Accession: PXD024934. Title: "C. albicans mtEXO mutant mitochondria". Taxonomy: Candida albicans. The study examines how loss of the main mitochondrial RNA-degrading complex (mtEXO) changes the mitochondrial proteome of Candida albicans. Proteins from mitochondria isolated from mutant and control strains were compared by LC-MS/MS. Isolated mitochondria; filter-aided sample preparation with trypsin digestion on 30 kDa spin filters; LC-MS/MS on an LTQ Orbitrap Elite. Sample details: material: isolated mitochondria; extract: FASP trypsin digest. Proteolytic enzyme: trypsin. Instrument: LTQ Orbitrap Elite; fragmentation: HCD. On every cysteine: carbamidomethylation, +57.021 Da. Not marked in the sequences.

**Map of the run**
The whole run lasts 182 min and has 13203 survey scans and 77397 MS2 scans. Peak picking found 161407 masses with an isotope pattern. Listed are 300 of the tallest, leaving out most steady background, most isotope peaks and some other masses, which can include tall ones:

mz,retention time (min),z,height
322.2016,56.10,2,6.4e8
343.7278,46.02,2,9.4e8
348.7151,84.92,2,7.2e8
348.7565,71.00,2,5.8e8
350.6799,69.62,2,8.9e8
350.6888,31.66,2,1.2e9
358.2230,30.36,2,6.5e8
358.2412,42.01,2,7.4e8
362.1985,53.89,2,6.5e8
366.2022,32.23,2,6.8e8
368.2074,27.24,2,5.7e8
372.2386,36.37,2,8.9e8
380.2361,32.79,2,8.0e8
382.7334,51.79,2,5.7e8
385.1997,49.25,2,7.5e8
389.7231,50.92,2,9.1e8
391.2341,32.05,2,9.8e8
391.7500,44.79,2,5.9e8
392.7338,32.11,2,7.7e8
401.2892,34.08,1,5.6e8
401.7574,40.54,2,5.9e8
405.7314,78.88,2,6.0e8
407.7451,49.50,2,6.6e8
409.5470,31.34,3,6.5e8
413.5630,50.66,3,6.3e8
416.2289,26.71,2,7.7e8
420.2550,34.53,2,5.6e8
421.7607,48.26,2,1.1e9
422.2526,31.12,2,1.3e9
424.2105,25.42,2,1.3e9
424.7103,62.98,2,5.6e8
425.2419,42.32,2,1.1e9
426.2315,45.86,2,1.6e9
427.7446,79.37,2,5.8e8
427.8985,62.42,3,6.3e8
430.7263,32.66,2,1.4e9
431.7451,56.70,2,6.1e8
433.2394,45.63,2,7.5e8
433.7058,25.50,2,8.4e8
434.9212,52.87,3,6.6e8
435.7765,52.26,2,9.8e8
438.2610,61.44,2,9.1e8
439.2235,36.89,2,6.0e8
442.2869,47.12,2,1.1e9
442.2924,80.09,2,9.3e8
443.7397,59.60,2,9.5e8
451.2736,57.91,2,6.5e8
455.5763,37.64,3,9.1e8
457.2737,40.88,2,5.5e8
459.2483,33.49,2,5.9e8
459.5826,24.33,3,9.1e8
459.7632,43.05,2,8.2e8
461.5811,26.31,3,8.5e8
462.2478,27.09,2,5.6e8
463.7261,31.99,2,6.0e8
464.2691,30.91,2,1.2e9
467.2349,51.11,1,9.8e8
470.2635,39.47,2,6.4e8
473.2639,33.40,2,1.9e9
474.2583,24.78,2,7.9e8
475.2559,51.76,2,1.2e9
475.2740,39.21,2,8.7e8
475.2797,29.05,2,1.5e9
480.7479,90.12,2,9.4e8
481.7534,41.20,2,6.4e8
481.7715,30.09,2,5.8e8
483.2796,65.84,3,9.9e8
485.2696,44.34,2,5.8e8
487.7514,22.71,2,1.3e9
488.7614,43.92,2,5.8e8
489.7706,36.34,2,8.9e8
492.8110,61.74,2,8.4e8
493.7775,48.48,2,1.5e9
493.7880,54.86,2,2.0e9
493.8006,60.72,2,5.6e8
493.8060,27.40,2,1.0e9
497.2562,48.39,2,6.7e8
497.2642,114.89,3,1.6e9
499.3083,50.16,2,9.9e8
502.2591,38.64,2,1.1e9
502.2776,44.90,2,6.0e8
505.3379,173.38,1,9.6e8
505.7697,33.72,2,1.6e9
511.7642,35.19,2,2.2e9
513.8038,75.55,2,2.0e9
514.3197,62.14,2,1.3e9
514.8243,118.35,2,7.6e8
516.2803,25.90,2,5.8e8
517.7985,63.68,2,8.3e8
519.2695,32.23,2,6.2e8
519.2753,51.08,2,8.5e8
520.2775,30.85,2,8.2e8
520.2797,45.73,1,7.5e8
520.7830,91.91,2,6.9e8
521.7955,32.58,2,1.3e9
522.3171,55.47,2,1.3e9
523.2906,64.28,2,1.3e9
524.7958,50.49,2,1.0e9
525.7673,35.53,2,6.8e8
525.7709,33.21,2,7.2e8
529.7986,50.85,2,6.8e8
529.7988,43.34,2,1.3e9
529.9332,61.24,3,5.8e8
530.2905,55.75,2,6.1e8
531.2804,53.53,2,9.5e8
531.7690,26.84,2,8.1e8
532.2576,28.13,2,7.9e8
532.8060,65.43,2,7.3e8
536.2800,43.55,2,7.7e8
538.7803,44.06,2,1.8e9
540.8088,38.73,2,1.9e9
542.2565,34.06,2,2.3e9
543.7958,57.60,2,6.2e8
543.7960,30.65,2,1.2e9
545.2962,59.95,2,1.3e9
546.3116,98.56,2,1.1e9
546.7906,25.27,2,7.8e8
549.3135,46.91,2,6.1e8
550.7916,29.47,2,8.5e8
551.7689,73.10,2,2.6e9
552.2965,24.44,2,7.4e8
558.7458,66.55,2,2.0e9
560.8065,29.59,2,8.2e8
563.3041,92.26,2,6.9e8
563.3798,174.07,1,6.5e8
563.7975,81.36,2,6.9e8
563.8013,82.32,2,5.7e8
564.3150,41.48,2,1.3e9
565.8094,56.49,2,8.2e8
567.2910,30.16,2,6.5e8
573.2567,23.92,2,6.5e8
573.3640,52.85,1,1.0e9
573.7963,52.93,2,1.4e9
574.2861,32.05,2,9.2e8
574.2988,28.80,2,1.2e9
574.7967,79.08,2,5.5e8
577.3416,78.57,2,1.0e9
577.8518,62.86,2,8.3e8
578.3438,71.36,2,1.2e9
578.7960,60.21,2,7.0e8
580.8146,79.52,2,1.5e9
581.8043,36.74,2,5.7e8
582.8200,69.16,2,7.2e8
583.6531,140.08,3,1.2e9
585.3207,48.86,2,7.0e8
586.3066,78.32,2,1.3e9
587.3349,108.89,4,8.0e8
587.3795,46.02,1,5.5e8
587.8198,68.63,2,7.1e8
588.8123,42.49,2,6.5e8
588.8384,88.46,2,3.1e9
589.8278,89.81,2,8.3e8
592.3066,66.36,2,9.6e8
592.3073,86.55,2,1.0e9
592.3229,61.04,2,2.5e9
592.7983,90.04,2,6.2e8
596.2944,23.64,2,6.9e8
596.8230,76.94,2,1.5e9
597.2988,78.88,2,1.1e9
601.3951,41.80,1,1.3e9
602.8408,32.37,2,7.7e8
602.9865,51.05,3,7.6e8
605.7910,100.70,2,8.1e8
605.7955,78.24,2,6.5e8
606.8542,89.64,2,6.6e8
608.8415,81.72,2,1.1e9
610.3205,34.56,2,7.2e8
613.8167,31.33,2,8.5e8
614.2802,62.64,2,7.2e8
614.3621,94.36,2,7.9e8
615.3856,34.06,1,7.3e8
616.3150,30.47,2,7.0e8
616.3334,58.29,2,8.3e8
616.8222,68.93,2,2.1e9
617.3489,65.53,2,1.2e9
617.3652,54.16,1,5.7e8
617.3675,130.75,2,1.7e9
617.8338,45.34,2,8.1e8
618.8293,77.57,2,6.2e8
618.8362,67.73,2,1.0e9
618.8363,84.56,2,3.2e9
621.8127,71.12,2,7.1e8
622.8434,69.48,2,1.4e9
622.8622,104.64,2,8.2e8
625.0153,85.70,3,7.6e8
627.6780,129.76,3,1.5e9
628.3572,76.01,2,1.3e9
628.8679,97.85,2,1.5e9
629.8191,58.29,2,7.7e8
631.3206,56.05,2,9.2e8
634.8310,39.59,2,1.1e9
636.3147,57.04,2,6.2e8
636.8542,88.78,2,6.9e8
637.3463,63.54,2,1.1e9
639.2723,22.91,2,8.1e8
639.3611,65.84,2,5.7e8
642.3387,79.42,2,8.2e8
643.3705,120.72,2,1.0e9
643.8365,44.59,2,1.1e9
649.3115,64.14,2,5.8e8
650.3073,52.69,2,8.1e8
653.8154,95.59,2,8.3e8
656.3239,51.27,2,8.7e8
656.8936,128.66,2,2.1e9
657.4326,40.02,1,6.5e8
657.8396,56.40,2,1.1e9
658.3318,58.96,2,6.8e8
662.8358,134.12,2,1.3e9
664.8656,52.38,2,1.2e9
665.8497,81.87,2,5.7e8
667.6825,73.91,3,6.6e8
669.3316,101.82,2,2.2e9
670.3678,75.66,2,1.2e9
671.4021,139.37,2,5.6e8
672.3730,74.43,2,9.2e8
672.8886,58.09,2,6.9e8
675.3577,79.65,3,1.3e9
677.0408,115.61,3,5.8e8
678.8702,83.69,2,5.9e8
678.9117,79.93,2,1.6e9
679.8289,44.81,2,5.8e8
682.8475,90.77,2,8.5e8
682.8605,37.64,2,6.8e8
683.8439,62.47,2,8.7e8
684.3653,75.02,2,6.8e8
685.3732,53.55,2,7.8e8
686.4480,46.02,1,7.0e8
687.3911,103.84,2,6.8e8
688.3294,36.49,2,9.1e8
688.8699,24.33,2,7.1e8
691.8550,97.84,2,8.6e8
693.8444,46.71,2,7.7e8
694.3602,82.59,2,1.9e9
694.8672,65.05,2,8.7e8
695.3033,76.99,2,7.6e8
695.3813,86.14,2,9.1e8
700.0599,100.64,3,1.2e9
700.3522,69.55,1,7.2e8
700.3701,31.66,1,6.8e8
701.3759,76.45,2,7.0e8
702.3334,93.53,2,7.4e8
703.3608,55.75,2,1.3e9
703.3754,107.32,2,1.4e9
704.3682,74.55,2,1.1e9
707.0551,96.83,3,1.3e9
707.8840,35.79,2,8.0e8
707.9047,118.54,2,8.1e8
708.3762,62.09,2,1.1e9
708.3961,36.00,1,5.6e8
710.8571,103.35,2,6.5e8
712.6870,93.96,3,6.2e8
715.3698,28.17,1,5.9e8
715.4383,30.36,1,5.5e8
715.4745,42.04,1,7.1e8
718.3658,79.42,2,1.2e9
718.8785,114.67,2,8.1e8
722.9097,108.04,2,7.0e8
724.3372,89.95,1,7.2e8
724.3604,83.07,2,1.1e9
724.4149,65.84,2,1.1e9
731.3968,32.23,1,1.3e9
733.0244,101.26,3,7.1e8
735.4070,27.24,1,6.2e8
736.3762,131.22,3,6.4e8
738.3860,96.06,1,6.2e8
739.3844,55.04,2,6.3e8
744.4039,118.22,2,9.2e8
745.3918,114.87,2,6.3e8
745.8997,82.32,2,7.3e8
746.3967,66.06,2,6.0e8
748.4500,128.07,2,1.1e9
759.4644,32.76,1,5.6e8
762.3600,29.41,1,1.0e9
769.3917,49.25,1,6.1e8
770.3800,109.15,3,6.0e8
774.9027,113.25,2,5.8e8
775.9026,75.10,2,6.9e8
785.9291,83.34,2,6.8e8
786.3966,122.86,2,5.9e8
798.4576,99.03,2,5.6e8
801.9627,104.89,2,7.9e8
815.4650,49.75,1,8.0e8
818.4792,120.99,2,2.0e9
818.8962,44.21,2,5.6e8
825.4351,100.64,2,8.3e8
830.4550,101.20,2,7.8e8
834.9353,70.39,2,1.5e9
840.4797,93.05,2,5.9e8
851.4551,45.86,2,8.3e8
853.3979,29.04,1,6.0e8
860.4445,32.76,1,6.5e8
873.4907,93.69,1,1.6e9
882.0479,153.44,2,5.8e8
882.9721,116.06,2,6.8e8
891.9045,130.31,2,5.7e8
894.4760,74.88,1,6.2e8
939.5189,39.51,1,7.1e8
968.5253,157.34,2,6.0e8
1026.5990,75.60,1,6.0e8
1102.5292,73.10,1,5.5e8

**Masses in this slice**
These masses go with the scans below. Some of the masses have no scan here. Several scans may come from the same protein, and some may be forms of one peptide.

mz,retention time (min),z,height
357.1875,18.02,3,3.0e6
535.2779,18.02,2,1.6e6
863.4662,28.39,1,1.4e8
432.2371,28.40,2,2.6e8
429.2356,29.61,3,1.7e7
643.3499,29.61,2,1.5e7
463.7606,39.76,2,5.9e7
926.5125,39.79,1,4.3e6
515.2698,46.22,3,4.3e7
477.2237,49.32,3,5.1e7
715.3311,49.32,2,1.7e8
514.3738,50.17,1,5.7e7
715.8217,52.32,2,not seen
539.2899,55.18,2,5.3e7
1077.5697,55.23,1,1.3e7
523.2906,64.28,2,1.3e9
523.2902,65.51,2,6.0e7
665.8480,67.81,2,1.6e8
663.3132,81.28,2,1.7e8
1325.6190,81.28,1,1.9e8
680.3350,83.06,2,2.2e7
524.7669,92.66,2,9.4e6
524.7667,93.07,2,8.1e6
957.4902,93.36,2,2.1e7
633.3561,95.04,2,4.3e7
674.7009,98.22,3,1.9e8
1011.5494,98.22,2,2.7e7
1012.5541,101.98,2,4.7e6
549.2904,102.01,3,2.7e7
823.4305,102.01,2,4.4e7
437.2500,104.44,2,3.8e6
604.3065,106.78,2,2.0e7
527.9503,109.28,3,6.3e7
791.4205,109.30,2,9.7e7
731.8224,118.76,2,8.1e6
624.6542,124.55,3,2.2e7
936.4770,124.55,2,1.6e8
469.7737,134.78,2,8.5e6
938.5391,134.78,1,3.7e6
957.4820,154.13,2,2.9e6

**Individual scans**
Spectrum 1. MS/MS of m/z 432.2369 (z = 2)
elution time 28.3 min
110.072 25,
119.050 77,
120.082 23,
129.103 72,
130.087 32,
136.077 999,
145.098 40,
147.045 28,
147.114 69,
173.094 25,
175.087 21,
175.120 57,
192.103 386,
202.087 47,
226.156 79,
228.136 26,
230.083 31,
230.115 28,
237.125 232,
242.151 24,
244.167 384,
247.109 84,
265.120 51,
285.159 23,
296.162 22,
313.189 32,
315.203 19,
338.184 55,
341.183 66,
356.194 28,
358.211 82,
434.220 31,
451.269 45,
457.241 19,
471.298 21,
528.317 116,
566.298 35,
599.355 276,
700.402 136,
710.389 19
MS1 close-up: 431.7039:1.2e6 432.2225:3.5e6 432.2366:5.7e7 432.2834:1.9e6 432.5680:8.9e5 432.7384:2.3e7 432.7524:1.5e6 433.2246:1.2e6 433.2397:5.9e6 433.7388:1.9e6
Proposed sequence: YTAGLNPK
How sure: firm, 99%
Matched peaks:
147.11  y(1)
244.17  y(2)
358.21  y(3)
471.30  y(4)
528.32  y(5)
599.36  y(6)
700.40  y(7)
265.12  b(2)
129.10  y(1)-H2O
130.09  y(1)-NH3
226.16  y(2)-H2O
341.18  y(3)-NH3
247.11  b(2)-H2O
237.13  a(2)
145.10  internal-TA-CO
173.09  internal-TA
228.14  internal-LN
230.12  internal-TAG
242.15  internal-AGL
285.16  internal-GLN
356.19  internal-AGLN
136.08  immonium Y

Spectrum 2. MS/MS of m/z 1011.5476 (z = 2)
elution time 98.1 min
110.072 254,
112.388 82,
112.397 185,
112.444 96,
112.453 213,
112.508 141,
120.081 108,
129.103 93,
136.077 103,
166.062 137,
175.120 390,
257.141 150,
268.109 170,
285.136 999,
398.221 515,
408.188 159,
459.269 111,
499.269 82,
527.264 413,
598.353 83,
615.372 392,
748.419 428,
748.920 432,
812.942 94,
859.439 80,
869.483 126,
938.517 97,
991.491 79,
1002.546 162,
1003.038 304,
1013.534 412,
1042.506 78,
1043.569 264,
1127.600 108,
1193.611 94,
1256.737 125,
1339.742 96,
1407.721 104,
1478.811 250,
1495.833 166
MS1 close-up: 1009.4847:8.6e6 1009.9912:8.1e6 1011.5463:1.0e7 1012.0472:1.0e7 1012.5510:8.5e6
Proposed sequence: FHLEPLLIAEEDRNVAR
How sure: good, 90%
Matched peaks:
175.12  y(1)
459.27  y(4)
615.37  y(5)
859.44  y(7)
1495.83  y(13)
748.42  y(13)^2+
812.94  y(14)^2+
869.48  y(15)^2+
285.14  b(2)
398.22  b(3)
527.26  b(4)
1407.72  b(12)
1042.51  y(9)-NH3
1478.81  y(13)-NH3
257.14  a(2)
499.27  a(4)
1002.55  p-H2O^2+
1003.04  p-NH3^2+
110.07  immonium H
120.08  immonium F
748.92  y(13)^2+ 13C

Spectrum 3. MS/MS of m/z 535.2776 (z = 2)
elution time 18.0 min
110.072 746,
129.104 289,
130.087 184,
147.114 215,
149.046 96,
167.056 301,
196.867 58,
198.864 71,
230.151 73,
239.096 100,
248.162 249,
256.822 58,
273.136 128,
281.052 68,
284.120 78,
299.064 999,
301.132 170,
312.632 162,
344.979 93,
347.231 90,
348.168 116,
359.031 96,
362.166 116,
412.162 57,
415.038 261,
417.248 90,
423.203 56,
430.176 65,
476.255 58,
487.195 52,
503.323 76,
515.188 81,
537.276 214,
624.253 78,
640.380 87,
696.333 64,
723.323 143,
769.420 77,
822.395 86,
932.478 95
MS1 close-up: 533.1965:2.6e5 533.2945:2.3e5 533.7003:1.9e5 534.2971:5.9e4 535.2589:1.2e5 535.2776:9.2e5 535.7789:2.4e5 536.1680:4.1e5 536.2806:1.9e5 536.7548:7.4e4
Proposed sequence: HYEHGVVTK
How sure: firm, 99%
Matched peaks:
147.11  y(1)
248.16  y(2)
347.23  y(3)
503.32  y(5)
640.38  y(6)
769.42  y(7)
301.13  b(2)
430.18  b(3)
284.12  b(4)^2+
624.25  b(5)
312.63  b(5)^2+
723.32  b(6)
362.17  b(6)^2+
822.40  b(7)
129.10  y(1)-H2O
130.09  y(1)-NH3
230.15  y(2)-H2O
412.16  b(3)-H2O
273.14  a(2)
423.20  internal-EHGV
487.20  internal-YEHG
110.07  immonium H

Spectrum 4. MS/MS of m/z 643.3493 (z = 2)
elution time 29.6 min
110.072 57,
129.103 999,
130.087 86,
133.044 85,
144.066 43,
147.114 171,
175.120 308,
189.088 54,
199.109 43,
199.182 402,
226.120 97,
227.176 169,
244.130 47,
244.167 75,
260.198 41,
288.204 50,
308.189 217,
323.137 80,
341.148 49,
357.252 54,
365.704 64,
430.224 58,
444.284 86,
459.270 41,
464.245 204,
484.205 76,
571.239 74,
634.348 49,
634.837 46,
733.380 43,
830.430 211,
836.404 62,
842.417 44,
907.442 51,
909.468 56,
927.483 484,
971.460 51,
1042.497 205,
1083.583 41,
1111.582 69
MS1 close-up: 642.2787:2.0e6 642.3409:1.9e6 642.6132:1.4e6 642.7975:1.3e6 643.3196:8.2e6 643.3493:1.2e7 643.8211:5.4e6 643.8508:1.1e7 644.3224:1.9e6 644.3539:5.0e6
Proposed sequence: LIAEEDRNVAR
How sure: firm, 99%
Matched peaks:
175.12  y(1)
459.27  y(4)
308.19  y(5)^2+
365.70  y(6)^2+
430.22  y(7)^2+
227.18  b(2)
1111.58  b(10)
842.42  y(7)-NH3
971.46  y(8)-NH3
1042.50  y(9)-NH3
199.18  a(2)
1083.58  a(10)
634.35  p-H2O^2+
634.84  p-NH3^2+

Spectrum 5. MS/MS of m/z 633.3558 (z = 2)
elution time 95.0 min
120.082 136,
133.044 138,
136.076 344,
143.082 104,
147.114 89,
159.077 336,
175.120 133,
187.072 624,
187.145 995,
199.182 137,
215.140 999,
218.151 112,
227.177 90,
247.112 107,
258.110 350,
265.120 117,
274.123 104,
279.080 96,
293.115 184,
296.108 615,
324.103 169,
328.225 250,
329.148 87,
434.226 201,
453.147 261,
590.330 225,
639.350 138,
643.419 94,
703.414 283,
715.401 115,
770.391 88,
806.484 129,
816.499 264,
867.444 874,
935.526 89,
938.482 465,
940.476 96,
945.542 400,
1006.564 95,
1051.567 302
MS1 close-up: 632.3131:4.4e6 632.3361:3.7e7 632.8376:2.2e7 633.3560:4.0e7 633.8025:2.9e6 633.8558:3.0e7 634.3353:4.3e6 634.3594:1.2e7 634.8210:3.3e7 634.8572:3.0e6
Proposed sequence: TLIAPMTSIYR
How sure: firm, 99%
Matched peaks:
175.12  y(1)
639.35  y(5)
770.39  y(6)
867.44  y(7)
434.23  y(7)^2+
938.48  y(8)
1051.57  y(9)
215.14  b(2)
328.23  b(3)
187.15  a(2)
199.18  internal-LI-CO
227.18  internal-LI
136.08  immonium Y
Probably mixed in: DAAAEYAQLLAK/2 at m/z 632.34, with y(1) 147.11, b(2) 187.07, y(2) 218.15, b(3) 258.11, b(4) 329.15, y(6) 643.42, y(7) 806.48, y(8) 935.53, y(9) 1006.56

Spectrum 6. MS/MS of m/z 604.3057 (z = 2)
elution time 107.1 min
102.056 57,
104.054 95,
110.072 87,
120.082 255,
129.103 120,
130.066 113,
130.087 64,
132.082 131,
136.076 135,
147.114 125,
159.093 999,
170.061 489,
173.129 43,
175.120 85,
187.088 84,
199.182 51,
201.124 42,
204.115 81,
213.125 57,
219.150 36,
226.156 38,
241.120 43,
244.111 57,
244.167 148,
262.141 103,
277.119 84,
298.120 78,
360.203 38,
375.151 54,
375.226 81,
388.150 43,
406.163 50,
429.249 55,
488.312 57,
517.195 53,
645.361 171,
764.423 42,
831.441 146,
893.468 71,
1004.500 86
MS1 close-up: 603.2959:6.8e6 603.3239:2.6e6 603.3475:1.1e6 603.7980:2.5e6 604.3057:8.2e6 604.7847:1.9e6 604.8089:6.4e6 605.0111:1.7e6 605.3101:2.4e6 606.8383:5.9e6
Proposed sequence: WQEFELLDK
How sure: firm, 99%
Matched peaks:
147.11  y(1)
262.14  y(2)
375.23  y(3)
488.31  y(4)
764.42  y(6)
893.47  y(7)
129.10  y(1)-H2O
130.09  y(1)-NH3
1004.50  y(8)-NH3
298.12  b(2)-NH3
277.12  internal-EF
388.15  internal-EFE-H2O
406.16  internal-EFE
102.06  immonium E
120.08  immonium F
159.09  immonium W

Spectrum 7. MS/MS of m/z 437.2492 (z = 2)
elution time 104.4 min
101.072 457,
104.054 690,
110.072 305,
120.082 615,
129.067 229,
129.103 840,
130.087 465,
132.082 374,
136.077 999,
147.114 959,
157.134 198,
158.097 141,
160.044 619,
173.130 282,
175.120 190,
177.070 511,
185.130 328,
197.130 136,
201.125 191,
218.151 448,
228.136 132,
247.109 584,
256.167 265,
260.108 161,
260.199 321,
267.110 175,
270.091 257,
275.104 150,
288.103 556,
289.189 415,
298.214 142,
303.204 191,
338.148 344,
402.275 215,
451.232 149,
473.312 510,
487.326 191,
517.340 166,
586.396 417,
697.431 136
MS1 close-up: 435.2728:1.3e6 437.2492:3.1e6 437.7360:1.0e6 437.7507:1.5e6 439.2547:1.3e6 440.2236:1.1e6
Proposed sequence: unassigned

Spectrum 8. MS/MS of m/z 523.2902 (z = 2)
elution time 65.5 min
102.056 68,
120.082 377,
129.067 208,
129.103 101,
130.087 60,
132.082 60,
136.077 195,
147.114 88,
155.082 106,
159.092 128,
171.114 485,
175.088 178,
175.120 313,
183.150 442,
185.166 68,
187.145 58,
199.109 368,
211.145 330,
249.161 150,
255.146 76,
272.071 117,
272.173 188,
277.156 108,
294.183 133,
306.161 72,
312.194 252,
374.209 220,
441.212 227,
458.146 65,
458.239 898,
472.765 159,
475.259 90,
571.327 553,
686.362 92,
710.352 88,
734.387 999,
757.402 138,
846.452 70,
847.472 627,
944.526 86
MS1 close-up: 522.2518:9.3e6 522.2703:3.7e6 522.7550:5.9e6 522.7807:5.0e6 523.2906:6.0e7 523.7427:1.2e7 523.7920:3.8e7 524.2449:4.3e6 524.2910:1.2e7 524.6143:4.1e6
Proposed sequence: TPLYLPGER
How sure: firm, 99%
Matched peaks:
175.12  y(1)
458.24  y(4)
571.33  y(5)
734.39  y(6)
847.47  y(7)
944.53  y(8)
472.77  y(8)^2+
199.11  b(2)
312.19  b(3)
475.26  b(4)
441.21  y(4)-NH3
294.18  b(3)-H2O
171.11  a(2)
155.08  internal-PG
183.15  internal-PL-CO
211.15  internal-PL
249.16  internal-LY-CO
277.16  internal-LY
374.21  internal-PLY
102.06  immonium E
136.08  immonium Y

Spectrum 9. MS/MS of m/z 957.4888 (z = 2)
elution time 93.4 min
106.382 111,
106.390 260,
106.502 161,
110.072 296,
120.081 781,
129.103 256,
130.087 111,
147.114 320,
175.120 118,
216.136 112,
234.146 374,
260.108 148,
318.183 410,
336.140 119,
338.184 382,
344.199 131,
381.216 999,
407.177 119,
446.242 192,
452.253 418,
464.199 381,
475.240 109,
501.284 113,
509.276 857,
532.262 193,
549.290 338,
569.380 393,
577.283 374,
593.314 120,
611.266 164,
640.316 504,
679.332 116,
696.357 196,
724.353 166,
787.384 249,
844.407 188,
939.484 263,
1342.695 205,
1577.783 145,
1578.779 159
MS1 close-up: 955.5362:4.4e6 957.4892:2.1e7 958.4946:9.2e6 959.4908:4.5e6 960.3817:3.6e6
Proposed sequence: unknown

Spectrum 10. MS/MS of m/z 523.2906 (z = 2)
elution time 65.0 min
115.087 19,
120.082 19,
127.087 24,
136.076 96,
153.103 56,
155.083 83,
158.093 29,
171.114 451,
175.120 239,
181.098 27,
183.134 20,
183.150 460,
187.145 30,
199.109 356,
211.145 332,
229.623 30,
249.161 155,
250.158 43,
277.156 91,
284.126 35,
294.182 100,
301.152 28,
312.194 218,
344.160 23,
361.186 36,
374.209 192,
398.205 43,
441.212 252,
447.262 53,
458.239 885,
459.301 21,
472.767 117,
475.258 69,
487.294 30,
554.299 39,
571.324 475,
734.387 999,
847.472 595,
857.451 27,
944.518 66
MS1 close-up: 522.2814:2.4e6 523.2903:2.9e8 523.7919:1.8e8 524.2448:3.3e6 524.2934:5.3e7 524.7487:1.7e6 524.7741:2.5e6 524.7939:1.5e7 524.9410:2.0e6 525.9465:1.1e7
Same precursor as scan 8. Recurring here: scan 8's b(4), y(1), y(4), y(5), y(6), y(7), y(8) and y(8)^2+.
Proposed sequence: TPLYLPGER
How sure: firm, 99%
Matched peaks:
175.12  y(1)
361.19  y(3)
458.24  y(4)
229.62  y(4)^2+
571.32  y(5)
734.39  y(6)
847.47  y(7)
944.52  y(8)
472.77  y(8)^2+
199.11  b(2)
312.19  b(3)
475.26  b(4)
158.09  y(1)-NH3
344.16  y(3)-NH3
441.21  y(4)-NH3
554.30  y(5)-NH3
181.10  b(2)-H2O
294.18  b(3)-H2O
171.11  a(2)
447.26  a(4)
127.09  internal-PG-CO
155.08  internal-PG
183.15  internal-PL-CO
211.15  internal-PL
249.16  internal-LY-CO
277.16  internal-LY
284.13  internal-PGE
374.21  internal-PLY
487.29  internal-PLYL
136.08  immonium Y

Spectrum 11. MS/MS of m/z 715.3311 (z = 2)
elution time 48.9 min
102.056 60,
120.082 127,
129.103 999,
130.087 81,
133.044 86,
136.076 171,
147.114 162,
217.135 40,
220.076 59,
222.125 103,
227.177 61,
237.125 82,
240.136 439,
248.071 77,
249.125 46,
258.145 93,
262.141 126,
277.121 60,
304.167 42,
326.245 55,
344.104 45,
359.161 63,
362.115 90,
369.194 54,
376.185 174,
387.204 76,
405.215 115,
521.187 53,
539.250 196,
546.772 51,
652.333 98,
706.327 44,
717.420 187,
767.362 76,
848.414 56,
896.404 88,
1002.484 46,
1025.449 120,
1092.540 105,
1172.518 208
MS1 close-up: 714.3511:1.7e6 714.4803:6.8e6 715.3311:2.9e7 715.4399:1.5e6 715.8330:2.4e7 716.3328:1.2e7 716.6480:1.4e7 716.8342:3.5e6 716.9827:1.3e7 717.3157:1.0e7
Proposed sequence: EKFEEDIYNDK
How sure: firm, 99%
Matched peaks:
147.11  y(1)
262.14  y(2)
376.19  y(3)
539.25  y(4)
652.33  y(5)
767.36  y(6)
896.40  y(7)
1025.45  y(8)
1172.52  y(9)
258.15  b(2)
405.22  b(3)
129.10  y(1)-H2O
130.09  y(1)-NH3
359.16  y(3)-NH3
240.14  b(2)-H2O
387.20  b(3)-H2O
102.06  a(1)
706.33  p-H2O^2+
249.13  internal-FE-CO
277.12  internal-FE
521.19  internal-FEED
120.08  immonium F
136.08  immonium Y

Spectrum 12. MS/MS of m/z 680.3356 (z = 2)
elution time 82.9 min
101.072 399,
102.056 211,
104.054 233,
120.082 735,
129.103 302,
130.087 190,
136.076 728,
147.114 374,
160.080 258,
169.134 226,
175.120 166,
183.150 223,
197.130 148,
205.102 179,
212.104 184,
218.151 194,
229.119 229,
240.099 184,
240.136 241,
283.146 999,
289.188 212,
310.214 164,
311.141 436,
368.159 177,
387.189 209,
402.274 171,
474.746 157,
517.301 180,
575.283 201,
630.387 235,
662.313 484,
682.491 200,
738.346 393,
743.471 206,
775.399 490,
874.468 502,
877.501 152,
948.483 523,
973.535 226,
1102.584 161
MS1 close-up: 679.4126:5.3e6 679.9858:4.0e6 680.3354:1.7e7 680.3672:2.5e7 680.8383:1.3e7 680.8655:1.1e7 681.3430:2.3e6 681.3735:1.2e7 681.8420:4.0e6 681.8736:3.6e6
Proposed sequence: FYTPISNQFDK
How sure: good, 90%
Matched peaks:
147.11  y(1)
738.35  y(6)
948.48  y(8)
474.75  y(8)^2+
311.14  b(2)
129.10  y(1)-H2O
130.09  y(1)-NH3
283.15  a(2)
101.07  immonium Q
120.08  immonium F
136.08  immonium Y
Probably mixed in: MTQQQLLDIAAK/2 at m/z 680.37, with y(2) 218.15, y(3) 289.19, y(4) 402.27, y(5) 517.30, y(6) 630.39, y(7) 743.47

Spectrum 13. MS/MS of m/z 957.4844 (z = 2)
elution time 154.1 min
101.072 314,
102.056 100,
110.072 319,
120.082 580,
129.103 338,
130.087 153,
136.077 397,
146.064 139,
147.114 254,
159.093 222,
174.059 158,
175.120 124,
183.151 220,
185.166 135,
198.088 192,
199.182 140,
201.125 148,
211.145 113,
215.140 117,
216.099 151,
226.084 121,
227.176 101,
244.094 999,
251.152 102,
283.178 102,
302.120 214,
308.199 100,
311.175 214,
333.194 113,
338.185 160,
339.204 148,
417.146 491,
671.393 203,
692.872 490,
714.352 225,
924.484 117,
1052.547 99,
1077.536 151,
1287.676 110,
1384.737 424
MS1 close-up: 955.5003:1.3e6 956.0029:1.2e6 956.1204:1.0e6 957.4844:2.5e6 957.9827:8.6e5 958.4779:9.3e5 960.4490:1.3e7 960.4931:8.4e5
Proposed sequence: [Acetyl]-MQDLPPIGGYEPIQWK
How sure: firm, 99%
Matched peaks:
147.11  y(1)
333.19  y(2)
671.39  y(5)
1077.54  y(9)
1287.68  y(11)
1384.74  y(12)
692.87  y(12)^2+
174.06  b(1)
302.12  b(2)
417.15  b(3)
129.10  y(1)-H2O
130.09  y(1)-NH3
146.06  a(1)
308.20  internal-LPP
339.20  internal-PIQ
101.07  immonium Q
102.06  immonium E
136.08  immonium Y
159.09  immonium W

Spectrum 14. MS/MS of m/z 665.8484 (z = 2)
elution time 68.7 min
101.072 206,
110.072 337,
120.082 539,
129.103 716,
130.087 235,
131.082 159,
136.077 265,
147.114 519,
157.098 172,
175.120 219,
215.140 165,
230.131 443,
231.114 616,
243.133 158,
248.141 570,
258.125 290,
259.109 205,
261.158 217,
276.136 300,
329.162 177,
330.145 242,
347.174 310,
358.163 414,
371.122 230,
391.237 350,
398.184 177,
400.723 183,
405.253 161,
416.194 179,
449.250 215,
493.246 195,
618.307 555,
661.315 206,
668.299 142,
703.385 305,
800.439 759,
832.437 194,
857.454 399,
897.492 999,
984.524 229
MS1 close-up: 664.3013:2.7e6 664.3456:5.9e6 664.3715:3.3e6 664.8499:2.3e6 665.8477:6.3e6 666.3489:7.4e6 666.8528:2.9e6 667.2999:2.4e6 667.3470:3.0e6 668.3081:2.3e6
Proposed sequence: QFASPPPITMNK
How sure: firm, 99%
Matched peaks:
147.11  y(1)
261.16  y(2)
493.25  y(4)
703.39  y(6)
800.44  y(7)
400.72  y(7)^2+
897.49  y(8)
449.25  y(8)^2+
984.52  y(9)
276.14  b(2)
347.17  b(3)
129.10  y(1)-H2O
130.09  y(1)-NH3
258.13  b(2)-H2O
259.11  b(2)-NH3
329.16  b(3)-H2O
330.15  b(3)-NH3
416.19  b(4)-H2O
101.07  a(1)
248.14  a(2)
215.14  internal-IT
405.25  internal-PPPI
120.08  immonium F

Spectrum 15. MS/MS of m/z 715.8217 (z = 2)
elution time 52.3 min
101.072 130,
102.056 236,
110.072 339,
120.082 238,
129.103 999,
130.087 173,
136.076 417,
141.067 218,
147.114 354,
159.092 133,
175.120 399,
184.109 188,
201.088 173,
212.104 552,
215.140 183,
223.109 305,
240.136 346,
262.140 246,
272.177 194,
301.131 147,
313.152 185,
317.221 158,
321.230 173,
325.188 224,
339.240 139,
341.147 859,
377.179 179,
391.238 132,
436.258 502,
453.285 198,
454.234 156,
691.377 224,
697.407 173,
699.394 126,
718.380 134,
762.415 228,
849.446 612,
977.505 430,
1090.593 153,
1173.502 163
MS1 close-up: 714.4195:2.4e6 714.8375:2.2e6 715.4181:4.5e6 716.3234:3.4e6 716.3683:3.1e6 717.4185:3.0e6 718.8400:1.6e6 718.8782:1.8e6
Against scan 11, this peptide measures about 0.98 Da heavier. Recurring here: scan 11's y(1) and y(2). Shifted by that mass: scan 11's y(9) to 1173.50.
Proposed sequence: EKFEEDIYN[Deamidated]DK
How sure: tentative, 50%
Matched peaks:
147.11  y(1)
262.14  y(2)
1173.50  y(9)
129.10  y(1)-H2O
130.09  y(1)-NH3
240.14  b(2)-H2O
102.06  a(1)
120.08  immonium F
136.08  immonium Y

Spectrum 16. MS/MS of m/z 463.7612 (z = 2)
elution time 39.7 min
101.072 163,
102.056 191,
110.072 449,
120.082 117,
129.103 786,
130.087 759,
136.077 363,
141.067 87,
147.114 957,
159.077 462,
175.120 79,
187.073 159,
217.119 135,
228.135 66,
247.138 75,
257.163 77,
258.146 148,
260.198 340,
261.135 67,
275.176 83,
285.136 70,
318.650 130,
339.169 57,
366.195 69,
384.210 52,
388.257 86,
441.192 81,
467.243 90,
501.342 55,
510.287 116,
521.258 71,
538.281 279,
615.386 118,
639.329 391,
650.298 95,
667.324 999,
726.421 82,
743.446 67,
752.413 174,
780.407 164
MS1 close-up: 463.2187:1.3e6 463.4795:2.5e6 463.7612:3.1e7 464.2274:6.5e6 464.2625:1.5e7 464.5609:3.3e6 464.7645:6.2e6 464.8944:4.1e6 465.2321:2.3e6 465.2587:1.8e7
Proposed sequence: RYFAELK
How sure: firm, 98%
Matched peaks:
147.11  y(1)
260.20  y(2)
467.24  b(3)
538.28  b(4)
667.32  b(5)
780.41  b(6)
129.10  y(1)-H2O
130.09  y(1)-NH3
521.26  b(4)-NH3
650.30  b(5)-NH3
510.29  a(4)
639.33  a(5)
752.41  a(6)
102.06  immonium E
120.08  immonium F
136.08  immonium Y

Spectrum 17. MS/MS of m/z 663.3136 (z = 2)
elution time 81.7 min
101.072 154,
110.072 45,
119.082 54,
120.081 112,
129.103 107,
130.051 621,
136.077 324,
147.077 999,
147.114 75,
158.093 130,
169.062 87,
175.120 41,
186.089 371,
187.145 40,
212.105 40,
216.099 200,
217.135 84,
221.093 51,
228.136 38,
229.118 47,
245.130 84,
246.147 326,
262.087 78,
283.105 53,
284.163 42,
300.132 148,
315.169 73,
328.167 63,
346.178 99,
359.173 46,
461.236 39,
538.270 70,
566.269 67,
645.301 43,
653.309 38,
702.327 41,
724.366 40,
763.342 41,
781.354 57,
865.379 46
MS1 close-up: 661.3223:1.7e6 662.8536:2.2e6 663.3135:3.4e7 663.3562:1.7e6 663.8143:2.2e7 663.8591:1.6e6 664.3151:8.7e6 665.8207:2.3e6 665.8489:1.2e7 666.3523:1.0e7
Proposed sequence: NANPFTGYSQVQ
How sure: firm, 99%
Matched peaks:
147.08  y(1)
246.15  y(2)
461.24  y(4)
186.09  b(2)
300.13  b(3)
645.30  b(6)
702.33  b(7)
865.38  b(8)
130.05  y(1)-NH3
228.14  y(2)-H2O
229.12  y(2)-NH3
169.06  b(2)-NH3
283.11  b(3)-NH3
158.09  a(2)
212.11  internal-NP
216.10  internal-SQ
217.14  internal-PF-CO
221.09  internal-GY
245.13  internal-PF
315.17  internal-SQV
328.17  internal-PFT-H2O
346.18  internal-PFT
359.17  internal-NPF
101.07  immonium Q
120.08  immonium F
136.08  immonium Y

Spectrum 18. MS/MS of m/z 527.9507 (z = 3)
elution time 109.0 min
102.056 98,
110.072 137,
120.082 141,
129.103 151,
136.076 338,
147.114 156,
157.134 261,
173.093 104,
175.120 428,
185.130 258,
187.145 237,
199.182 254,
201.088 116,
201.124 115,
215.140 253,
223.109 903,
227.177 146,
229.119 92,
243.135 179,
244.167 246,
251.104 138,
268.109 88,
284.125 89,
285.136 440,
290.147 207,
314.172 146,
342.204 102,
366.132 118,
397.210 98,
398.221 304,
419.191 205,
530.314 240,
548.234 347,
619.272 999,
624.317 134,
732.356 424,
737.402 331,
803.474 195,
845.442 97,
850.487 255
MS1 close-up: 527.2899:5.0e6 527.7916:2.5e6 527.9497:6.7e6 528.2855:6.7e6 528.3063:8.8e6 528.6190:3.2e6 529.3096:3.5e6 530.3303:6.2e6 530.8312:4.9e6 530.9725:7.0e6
Relative to scan 2, this peptide measures about 440.25 Da lighter. The peaks in common include that scan's b(2), b(3) and y(1). Shifted by that mass: that scan's y(7) to 419.19 (y(3) here).
Proposed sequence: FHLEPLLIAEEDR
How sure: firm, 99%
Matched peaks:
175.12  y(1)
290.15  y(2)
419.19  y(3)
548.23  y(4)
619.27  y(5)
732.36  y(6)
845.44  y(7)
285.14  b(2)
398.22  b(3)
624.32  b(5)
737.40  b(6)
850.49  b(7)
157.13  internal-IA-CO
173.09  internal-AE-CO
185.13  internal-IA
199.18  internal-LL-CO
201.09  internal-AE
215.14  internal-LE-CO
227.18  internal-LL
243.14  internal-LE
314.17  internal-IAE
102.06  immonium E
110.07  immonium H
120.08  immonium F

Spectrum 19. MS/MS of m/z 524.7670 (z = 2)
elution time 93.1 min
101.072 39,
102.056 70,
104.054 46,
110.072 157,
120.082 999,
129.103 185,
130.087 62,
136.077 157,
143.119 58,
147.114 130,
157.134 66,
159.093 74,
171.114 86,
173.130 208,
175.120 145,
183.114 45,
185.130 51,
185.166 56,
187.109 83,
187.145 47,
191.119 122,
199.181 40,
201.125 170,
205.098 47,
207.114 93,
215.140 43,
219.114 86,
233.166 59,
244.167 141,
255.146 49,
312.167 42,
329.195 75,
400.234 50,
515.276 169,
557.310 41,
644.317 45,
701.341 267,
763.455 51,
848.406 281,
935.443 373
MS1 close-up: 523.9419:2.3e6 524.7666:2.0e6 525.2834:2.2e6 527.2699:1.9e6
Proposed sequence: ISFGEWGPR
How sure: firm, 99%
Matched peaks:
175.12  y(1)
329.20  y(3)
515.28  y(4)
644.32  y(5)
701.34  y(6)
848.41  y(7)
935.44  y(8)
201.13  b(2)
255.15  y(2)-NH3
312.17  y(3)-NH3
183.11  b(2)-H2O
173.13  a(2)
205.10  internal-FG
102.06  immonium E
120.08  immonium F
159.09  immonium W

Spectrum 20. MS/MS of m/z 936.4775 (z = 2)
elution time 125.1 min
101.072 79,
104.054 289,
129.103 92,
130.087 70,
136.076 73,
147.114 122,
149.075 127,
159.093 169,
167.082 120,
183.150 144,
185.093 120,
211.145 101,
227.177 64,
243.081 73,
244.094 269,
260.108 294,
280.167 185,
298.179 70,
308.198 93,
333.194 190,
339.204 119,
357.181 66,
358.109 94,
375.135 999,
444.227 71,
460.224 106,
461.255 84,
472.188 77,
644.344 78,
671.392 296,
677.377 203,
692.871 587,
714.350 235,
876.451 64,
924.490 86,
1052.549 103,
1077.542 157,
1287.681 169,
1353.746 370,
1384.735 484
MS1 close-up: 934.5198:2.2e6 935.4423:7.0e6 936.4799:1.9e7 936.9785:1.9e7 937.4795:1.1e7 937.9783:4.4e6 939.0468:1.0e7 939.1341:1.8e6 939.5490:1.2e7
Against scan 13, the neutral mass is about 42.01 Da lighter. The peaks in common include scan 13's y(1), y(2), y(5), y(9), y(11), y(12) and y(12)^2+. Moved by the same mass: that scan's b(2) to 260.11, b(3) to 375.14.
Proposed sequence: MQDLPPIGGYEPIQWK
How sure: firm, 99%
Matched peaks:
147.11  y(1)
333.19  y(2)
461.26  y(3)
671.39  y(5)
1077.54  y(9)
1287.68  y(11)
644.34  y(11)^2+
1384.74  y(12)
692.87  y(12)^2+
260.11  b(2)
375.14  b(3)
129.10  y(1)-H2O
130.09  y(1)-NH3
444.23  y(3)-NH3
243.08  b(2)-NH3
358.11  b(3)-NH3
183.15  internal-LP-CO
211.15  internal-LP
244.09  internal-QD
308.20  internal-LPP
339.20  internal-PIQ
357.18  internal-QDL
101.07  immonium Q
104.05  immonium M
136.08  immonium Y
159.09  immonium W

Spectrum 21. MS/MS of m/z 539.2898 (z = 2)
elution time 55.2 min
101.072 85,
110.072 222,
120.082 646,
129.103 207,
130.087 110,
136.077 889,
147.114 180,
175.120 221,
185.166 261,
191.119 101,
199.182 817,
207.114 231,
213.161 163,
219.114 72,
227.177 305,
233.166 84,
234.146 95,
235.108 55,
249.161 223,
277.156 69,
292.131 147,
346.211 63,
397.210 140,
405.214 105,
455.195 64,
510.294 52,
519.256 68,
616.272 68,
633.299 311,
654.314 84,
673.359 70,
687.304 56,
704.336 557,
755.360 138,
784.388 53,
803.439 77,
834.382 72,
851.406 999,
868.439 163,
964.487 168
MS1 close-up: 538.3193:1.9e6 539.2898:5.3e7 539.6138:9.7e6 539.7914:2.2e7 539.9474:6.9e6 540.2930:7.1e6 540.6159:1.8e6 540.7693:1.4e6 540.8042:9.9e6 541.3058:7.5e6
Proposed sequence: LLFANNTER
How sure: firm, 99%
Matched peaks:
175.12  y(1)
405.21  y(3)
519.26  y(4)
633.30  y(5)
704.34  y(6)
851.41  y(7)
964.49  y(8)
227.18  b(2)
616.27  y(5)-NH3
687.30  y(6)-NH3
834.38  y(7)-NH3
199.18  a(2)
191.12  internal-FA-CO
219.11  internal-FA
120.08  immonium F

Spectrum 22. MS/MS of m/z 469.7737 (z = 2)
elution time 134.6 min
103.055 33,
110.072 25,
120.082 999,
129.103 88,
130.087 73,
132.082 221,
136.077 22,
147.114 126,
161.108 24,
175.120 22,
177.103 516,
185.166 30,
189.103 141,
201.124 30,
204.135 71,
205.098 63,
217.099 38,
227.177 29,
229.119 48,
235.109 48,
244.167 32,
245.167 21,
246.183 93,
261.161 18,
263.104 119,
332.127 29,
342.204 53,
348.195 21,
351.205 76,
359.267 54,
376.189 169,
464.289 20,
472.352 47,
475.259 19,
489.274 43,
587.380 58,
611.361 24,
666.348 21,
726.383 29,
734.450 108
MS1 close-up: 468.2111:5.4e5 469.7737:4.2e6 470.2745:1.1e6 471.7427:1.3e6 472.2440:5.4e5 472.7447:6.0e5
Proposed sequence: GFFDILVK
How sure: firm, 99%
Matched peaks:
147.11  y(1)
246.18  y(2)
359.27  y(3)
472.35  y(4)
587.38  y(5)
734.45  y(6)
205.10  b(2)
129.10  y(1)-H2O
130.09  y(1)-NH3
177.10  a(2)
201.12  internal-DI-CO
227.18  internal-IL
229.12  internal-DI
235.11  internal-FD-CO
263.10  internal-FD
342.20  internal-DIL
376.19  internal-FDI
489.27  internal-FDIL
120.08  immonium F

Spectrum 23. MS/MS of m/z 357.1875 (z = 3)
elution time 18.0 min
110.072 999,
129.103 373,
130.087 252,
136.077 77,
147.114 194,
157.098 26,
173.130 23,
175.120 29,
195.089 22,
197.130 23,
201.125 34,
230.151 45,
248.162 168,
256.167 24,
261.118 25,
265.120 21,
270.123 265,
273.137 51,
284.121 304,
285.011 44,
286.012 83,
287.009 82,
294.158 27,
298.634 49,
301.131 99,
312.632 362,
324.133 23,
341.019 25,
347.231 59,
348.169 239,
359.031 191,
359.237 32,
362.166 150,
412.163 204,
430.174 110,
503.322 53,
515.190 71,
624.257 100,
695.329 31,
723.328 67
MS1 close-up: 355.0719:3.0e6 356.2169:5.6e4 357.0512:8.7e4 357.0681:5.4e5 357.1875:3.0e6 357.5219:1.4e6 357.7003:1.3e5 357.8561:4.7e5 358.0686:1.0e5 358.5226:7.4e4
Same neutral mass as scan 3, in a different charge state and at about the same time. Shared peaks include scan 3's b(5), b(5)^2+, b(6), b(6)^2+, y(1), y(2), y(3) and y(5).
Proposed sequence: HYEHGVVTK
How sure: firm, 99%
Matched peaks:
147.11  y(1)
248.16  y(2)
347.23  y(3)
503.32  y(5)
301.13  b(2)
430.17  b(3)
284.12  b(4)^2+
624.26  b(5)
312.63  b(5)^2+
723.33  b(6)
362.17  b(6)^2+
129.10  y(1)-H2O
130.09  y(1)-NH3
230.15  y(2)-H2O
412.16  b(3)-H2O
273.14  a(2)
695.33  a(6)
157.10  internal-GV
173.13  internal-VT-CO
195.09  internal-HG
201.13  internal-VT
256.17  internal-GVV
294.16  internal-HGV
324.13  internal-EHG
110.07  immonium H
136.08  immonium Y

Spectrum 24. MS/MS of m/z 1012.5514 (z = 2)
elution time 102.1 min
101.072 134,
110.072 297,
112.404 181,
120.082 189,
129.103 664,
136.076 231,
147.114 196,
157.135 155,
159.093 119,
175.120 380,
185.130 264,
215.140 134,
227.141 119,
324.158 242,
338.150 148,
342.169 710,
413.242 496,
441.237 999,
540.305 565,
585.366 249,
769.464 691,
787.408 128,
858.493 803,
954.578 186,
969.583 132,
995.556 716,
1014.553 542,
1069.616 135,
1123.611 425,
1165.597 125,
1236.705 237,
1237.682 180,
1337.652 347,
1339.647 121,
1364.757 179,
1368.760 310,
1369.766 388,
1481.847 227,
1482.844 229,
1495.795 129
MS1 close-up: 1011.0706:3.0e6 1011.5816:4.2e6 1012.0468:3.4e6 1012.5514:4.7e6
Proposed sequence: no peptide assigned

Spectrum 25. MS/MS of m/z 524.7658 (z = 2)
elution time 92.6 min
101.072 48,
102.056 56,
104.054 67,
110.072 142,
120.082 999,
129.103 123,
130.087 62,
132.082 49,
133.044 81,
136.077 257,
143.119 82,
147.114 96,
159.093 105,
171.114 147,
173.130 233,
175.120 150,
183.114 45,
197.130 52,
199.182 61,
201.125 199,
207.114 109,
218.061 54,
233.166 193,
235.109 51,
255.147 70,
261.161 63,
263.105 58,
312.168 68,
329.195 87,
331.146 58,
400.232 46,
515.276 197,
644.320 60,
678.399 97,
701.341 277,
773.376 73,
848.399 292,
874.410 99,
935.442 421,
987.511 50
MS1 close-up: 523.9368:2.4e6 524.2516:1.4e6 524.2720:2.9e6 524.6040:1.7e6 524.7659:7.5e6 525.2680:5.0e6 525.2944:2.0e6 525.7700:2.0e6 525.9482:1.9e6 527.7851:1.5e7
The same precursor as scan 19. Shared peaks include scan 19's b(2), y(1), y(3), y(4), y(5), y(6) and y(8).
Proposed sequence: ISFGEWGPR
How sure: firm, 99%
Matched peaks:
175.12  y(1)
329.20  y(3)
515.28  y(4)
644.32  y(5)
701.34  y(6)
935.44  y(8)
201.13  b(2)
874.41  b(8)
255.15  y(2)-NH3
312.17  y(3)-NH3
183.11  b(2)-H2O
173.13  a(2)
207.11  internal-SF-CO
235.11  internal-SF
102.06  immonium E
120.08  immonium F
159.09  immonium W

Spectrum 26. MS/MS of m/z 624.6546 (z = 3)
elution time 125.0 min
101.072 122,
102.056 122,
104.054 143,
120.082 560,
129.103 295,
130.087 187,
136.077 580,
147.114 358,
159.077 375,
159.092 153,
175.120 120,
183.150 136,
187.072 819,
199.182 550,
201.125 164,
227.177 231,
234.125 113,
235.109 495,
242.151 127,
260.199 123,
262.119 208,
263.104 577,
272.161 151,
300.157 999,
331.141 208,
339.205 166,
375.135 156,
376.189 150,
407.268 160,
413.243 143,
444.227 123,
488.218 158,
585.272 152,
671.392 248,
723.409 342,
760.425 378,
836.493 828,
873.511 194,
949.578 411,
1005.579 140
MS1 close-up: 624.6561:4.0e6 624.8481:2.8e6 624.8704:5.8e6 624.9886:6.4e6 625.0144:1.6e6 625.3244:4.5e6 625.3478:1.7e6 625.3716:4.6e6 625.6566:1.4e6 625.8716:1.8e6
Same neutral mass as scan 20, at another charge and at about the same time. Shared peaks include scan 20's b(3), y(1) and y(5).
Proposed sequence: MQDLPPIGGYEPIQWK
How sure: good, 90%
Matched peaks:
147.11  y(1)
671.39  y(5)
375.14  b(3)
488.22  b(4)
585.27  b(5)
129.10  y(1)-H2O
130.09  y(1)-NH3
444.23  y(3)-NH3
101.07  immonium Q
102.06  immonium E
104.05  immonium M
136.08  immonium Y
159.09  immonium W
Probably mixed in: DALILNTTFLK/2 at m/z 624.87, with b(2) 187.07, y(2) 260.20, b(3) 300.16, y(3) 407.27, b(4) 413.24, y(6) 723.41, y(7) 836.49, y(8) 949.58

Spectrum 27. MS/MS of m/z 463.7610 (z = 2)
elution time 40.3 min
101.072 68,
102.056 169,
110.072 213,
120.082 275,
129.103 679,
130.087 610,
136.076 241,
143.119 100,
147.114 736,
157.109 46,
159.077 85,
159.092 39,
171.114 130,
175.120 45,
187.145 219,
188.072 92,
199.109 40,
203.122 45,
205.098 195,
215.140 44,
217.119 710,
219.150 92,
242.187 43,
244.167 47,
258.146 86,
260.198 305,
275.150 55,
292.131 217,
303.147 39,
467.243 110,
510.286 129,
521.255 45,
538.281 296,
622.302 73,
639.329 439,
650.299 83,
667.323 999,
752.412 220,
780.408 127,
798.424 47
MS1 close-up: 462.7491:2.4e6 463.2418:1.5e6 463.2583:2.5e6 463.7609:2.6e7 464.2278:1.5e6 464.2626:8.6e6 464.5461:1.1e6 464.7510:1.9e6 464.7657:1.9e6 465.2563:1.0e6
The same precursor as scan 16. Shared peaks include that scan's b(3), b(4), b(5), b(6), y(1) and y(2).
Proposed sequence: RYFAELK
How sure: firm, 99%
Matched peaks:
147.11  y(1)
260.20  y(2)
467.24  b(3)
538.28  b(4)
667.32  b(5)
780.41  b(6)
129.10  y(1)-H2O
130.09  y(1)-NH3
242.19  y(2)-H2O
303.15  b(2)-NH3
521.26  b(4)-NH3
650.30  b(5)-NH3
510.29  a(4)
639.33  a(5)
752.41  a(6)
102.06  immonium E
120.08  immonium F
136.08  immonium Y

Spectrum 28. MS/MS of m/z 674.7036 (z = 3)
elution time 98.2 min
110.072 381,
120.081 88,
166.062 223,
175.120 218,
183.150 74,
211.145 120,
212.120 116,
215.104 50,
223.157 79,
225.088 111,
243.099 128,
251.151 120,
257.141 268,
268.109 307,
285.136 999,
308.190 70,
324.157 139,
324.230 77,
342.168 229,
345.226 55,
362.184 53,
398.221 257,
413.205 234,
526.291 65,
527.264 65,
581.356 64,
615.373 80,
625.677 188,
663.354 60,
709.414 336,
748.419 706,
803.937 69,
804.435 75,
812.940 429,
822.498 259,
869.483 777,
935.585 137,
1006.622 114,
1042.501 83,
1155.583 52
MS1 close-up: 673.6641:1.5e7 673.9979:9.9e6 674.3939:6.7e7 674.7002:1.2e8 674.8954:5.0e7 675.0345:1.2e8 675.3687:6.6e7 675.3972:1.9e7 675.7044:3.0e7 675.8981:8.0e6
The same neutral mass as scan 2, in a different charge state and at about the same time. The peaks in common include scan 2's b(2), b(3), b(4), y(1), y(5), y(13)^2+, y(14)^2+ and y(15)^2+.
Proposed sequence: FHLEPLLIAEEDRNVAR
How sure: good, 90%
Matched peaks:
175.12  y(1)
345.23  y(3)
615.37  y(5)
308.19  y(5)^2+
748.42  y(13)^2+
812.94  y(14)^2+
869.48  y(15)^2+
625.68  y(16)^3+
285.14  b(2)
398.22  b(3)
527.26  b(4)
1042.50  y(9)-NH3
1155.58  y(10)-NH3
803.94  y(14)-H2O^2+
804.44  y(14)-NH3^2+
257.14  a(2)
183.15  internal-PL-CO
211.15  internal-PL
223.16  internal-HL-CO
251.15  internal-HL
324.23  internal-PLL
110.07  immonium H
120.08  immonium F

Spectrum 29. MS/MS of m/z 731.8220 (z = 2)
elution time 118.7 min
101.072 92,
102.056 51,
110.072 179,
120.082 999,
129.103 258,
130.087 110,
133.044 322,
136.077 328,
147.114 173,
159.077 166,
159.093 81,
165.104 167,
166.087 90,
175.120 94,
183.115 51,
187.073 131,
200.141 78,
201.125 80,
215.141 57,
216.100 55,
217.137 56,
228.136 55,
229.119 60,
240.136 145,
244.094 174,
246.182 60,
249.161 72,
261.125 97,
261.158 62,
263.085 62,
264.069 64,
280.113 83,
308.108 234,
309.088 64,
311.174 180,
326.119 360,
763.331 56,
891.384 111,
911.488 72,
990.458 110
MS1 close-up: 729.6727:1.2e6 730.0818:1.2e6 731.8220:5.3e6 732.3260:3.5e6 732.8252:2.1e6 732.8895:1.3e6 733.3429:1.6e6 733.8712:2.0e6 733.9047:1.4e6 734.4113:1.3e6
Proposed sequence: DAGFEKDQVFCF
How sure: firm, 99%
Matched peaks:
166.09  y(1)
326.12  y(2)
187.07  b(2)
244.09  b(3)
763.33  b(7)
891.38  b(8)
990.46  b(9)
308.11  y(2)-H2O
159.08  a(2)
216.10  a(3)
101.07  immonium Q
102.06  immonium E
120.08  immonium F
133.04  immonium C(cam)

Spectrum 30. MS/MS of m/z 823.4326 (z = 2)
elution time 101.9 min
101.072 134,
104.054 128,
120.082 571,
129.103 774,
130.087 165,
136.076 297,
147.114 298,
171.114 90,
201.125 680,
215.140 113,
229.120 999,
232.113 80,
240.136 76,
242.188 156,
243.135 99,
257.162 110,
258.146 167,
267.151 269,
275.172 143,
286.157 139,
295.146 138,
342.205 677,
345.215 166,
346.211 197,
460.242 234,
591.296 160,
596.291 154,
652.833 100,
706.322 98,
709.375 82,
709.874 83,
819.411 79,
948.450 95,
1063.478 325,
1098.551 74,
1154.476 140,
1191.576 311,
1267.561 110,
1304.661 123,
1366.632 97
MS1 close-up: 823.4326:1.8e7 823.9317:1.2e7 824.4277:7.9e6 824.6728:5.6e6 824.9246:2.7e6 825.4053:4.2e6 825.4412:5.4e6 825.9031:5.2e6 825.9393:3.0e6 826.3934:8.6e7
Proposed sequence: DILLKDELDNMAQK
How sure: firm, 99%
Matched peaks:
147.11  y(1)
275.17  y(2)
346.21  y(3)
591.30  y(5)
706.32  y(6)
819.41  y(7)
948.45  y(8)
1063.48  y(9)
1191.58  y(10)
596.29  y(10)^2+
1304.66  y(11)
652.83  y(11)^2+
709.38  y(12)^2+
229.12  b(2)
342.21  b(3)
129.10  y(1)-H2O
130.09  y(1)-NH3
257.16  y(2)-H2O
258.15  y(2)-NH3
201.13  a(2)
215.14  internal-EL-CO
242.19  internal-LK
243.14  internal-EL
101.07  immonium Q
104.05  immonium M
709.87  y(12)^2+ 13C

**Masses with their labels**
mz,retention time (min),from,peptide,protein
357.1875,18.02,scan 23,HYEHGVVTK,NADH-cytochrome b5 reductase (A0A1D8PTX6)
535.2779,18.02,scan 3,HYEHGVVTK,NADH-cytochrome b5 reductase (A0A1D8PTX6)
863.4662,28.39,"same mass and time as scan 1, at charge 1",YTAGLNPK,NADH dehydrogenase [ubiquinone] 1 alpha subcomplex subunit 13 (A0A1D8PE69)
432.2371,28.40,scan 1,YTAGLNPK,NADH dehydrogenase [ubiquinone] 1 alpha subcomplex subunit 13 (A0A1D8PE69)
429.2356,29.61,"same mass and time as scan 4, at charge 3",LIAEEDRNVAR,NADH dehydrogenase [ubiquinone] 1 alpha subcomplex subunit 13 (A0A1D8PE69)
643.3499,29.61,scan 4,LIAEEDRNVAR,NADH dehydrogenase [ubiquinone] 1 alpha subcomplex subunit 13 (A0A1D8PE69)
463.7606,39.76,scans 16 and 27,RYFAELK,NADH dehydrogenase [ubiquinone] 1 alpha subcomplex subunit 13 (A0A1D8PE69)
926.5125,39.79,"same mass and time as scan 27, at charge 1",RYFAELK,NADH dehydrogenase [ubiquinone] 1 alpha subcomplex subunit 13 (A0A1D8PE69)
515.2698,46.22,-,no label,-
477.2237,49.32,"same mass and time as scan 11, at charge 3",EKFEEDIYNDK,NADH dehydrogenase [ubiquinone] 1 alpha subcomplex subunit 13 (A0A1D8PE69)
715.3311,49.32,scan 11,EKFEEDIYNDK,NADH dehydrogenase [ubiquinone] 1 alpha subcomplex subunit 13 (A0A1D8PE69)
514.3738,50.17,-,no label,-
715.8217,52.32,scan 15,EKFEEDIYN[Deamidated]DK (uncertain),"NADH dehydrogenase [ubiquinone] 1 alpha subcomplex subunit 13 (A0A1D8PE69), if the peptide is right"
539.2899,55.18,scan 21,LLFANNTER,NADH-cytochrome b5 reductase (A0A1D8PTX6)
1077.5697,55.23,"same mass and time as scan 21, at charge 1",LLFANNTER,NADH-cytochrome b5 reductase (A0A1D8PTX6)
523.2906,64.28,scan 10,TPLYLPGER,COX5
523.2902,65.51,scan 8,TPLYLPGER,COX5
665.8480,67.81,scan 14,QFASPPPITMNK,COX5
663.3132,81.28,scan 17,NANPFTGYSQVQ,COX5
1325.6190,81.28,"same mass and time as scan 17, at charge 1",NANPFTGYSQVQ,COX5
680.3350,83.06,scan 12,FYTPISNQFDK,NADH-cytochrome b5 reductase (A0A1D8PTX6)
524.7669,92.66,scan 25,ISFGEWGPR,COX5
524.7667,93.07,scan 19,ISFGEWGPR,COX5
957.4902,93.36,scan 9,no label,-
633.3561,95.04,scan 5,TLIAPMTSIYR,NADH-cytochrome b5 reductase (A0A1D8PTX6)
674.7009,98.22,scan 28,FHLEPLLIAEEDRNVAR,NADH dehydrogenase [ubiquinone] 1 alpha subcomplex subunit 13 (A0A1D8PE69)
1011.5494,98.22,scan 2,FHLEPLLIAEEDRNVAR,NADH dehydrogenase [ubiquinone] 1 alpha subcomplex subunit 13 (A0A1D8PE69)
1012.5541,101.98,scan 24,no label,-
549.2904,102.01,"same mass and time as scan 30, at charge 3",DILLKDELDNMAQK,NADH-cytochrome b5 reductase (A0A1D8PTX6)
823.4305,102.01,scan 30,DILLKDELDNMAQK,NADH-cytochrome b5 reductase (A0A1D8PTX6)
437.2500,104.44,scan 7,no label,-
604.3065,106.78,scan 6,WQEFELLDK,NADH-cytochrome b5 reductase (A0A1D8PTX6)
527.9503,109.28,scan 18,FHLEPLLIAEEDR,NADH dehydrogenase [ubiquinone] 1 alpha subcomplex subunit 13 (A0A1D8PE69)
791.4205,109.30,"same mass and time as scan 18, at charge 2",FHLEPLLIAEEDR,NADH dehydrogenase [ubiquinone] 1 alpha subcomplex subunit 13 (A0A1D8PE69)
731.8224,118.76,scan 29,DAGFEKDQVFCF,NADH-cytochrome b5 reductase (A0A1D8PTX6)
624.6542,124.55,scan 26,MQDLPPIGGYEPIQWK,NADH dehydrogenase [ubiquinone] 1 alpha subcomplex subunit 13 (A0A1D8PE69)
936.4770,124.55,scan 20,MQDLPPIGGYEPIQWK,NADH dehydrogenase [ubiquinone] 1 alpha subcomplex subunit 13 (A0A1D8PE69)
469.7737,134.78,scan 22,GFFDILVK,NADH-cytochrome b5 reductase (A0A1D8PTX6)
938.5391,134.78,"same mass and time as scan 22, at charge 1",GFFDILVK,NADH-cytochrome b5 reductase (A0A1D8PTX6)
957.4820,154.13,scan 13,[Acetyl]-MQDLPPIGGYEPIQWK,NADH dehydrogenase [ubiquinone] 1 alpha subcomplex subunit 13 (A0A1D8PE69)

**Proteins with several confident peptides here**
- Scans 1, 2, 4, 11, 13, 16, 18, 20, 26, 27 and 28: 7 peptides of NADH dehydrogenase [ubiquinone] 1 alpha subcomplex subunit 13 (CAALFM_C108080CA, A0A1D8PE69). These scans cover residues 1-16, 63-86, 101-111 and 119-126 of its 128 residues. Scan 15 may belong here too.
- Scans 3, 5, 6, 12, 21, 22, 23, 29 and 30: 8 peptides of NADH-cytochrome b5 reductase (CAALFM_CR09110CA, A0A1D8PTX6). These scans cover residues 64-83, 115-142, 203-225 and 274-285 of its 285 residues.
- Scans 8, 10, 14, 17, 19 and 25: 4 peptides of Cytochrome c oxidase subunit Va (COX5, Q5APK5). These scans cover residues 89-106, 129-140 and 154-165 of its 165 residues.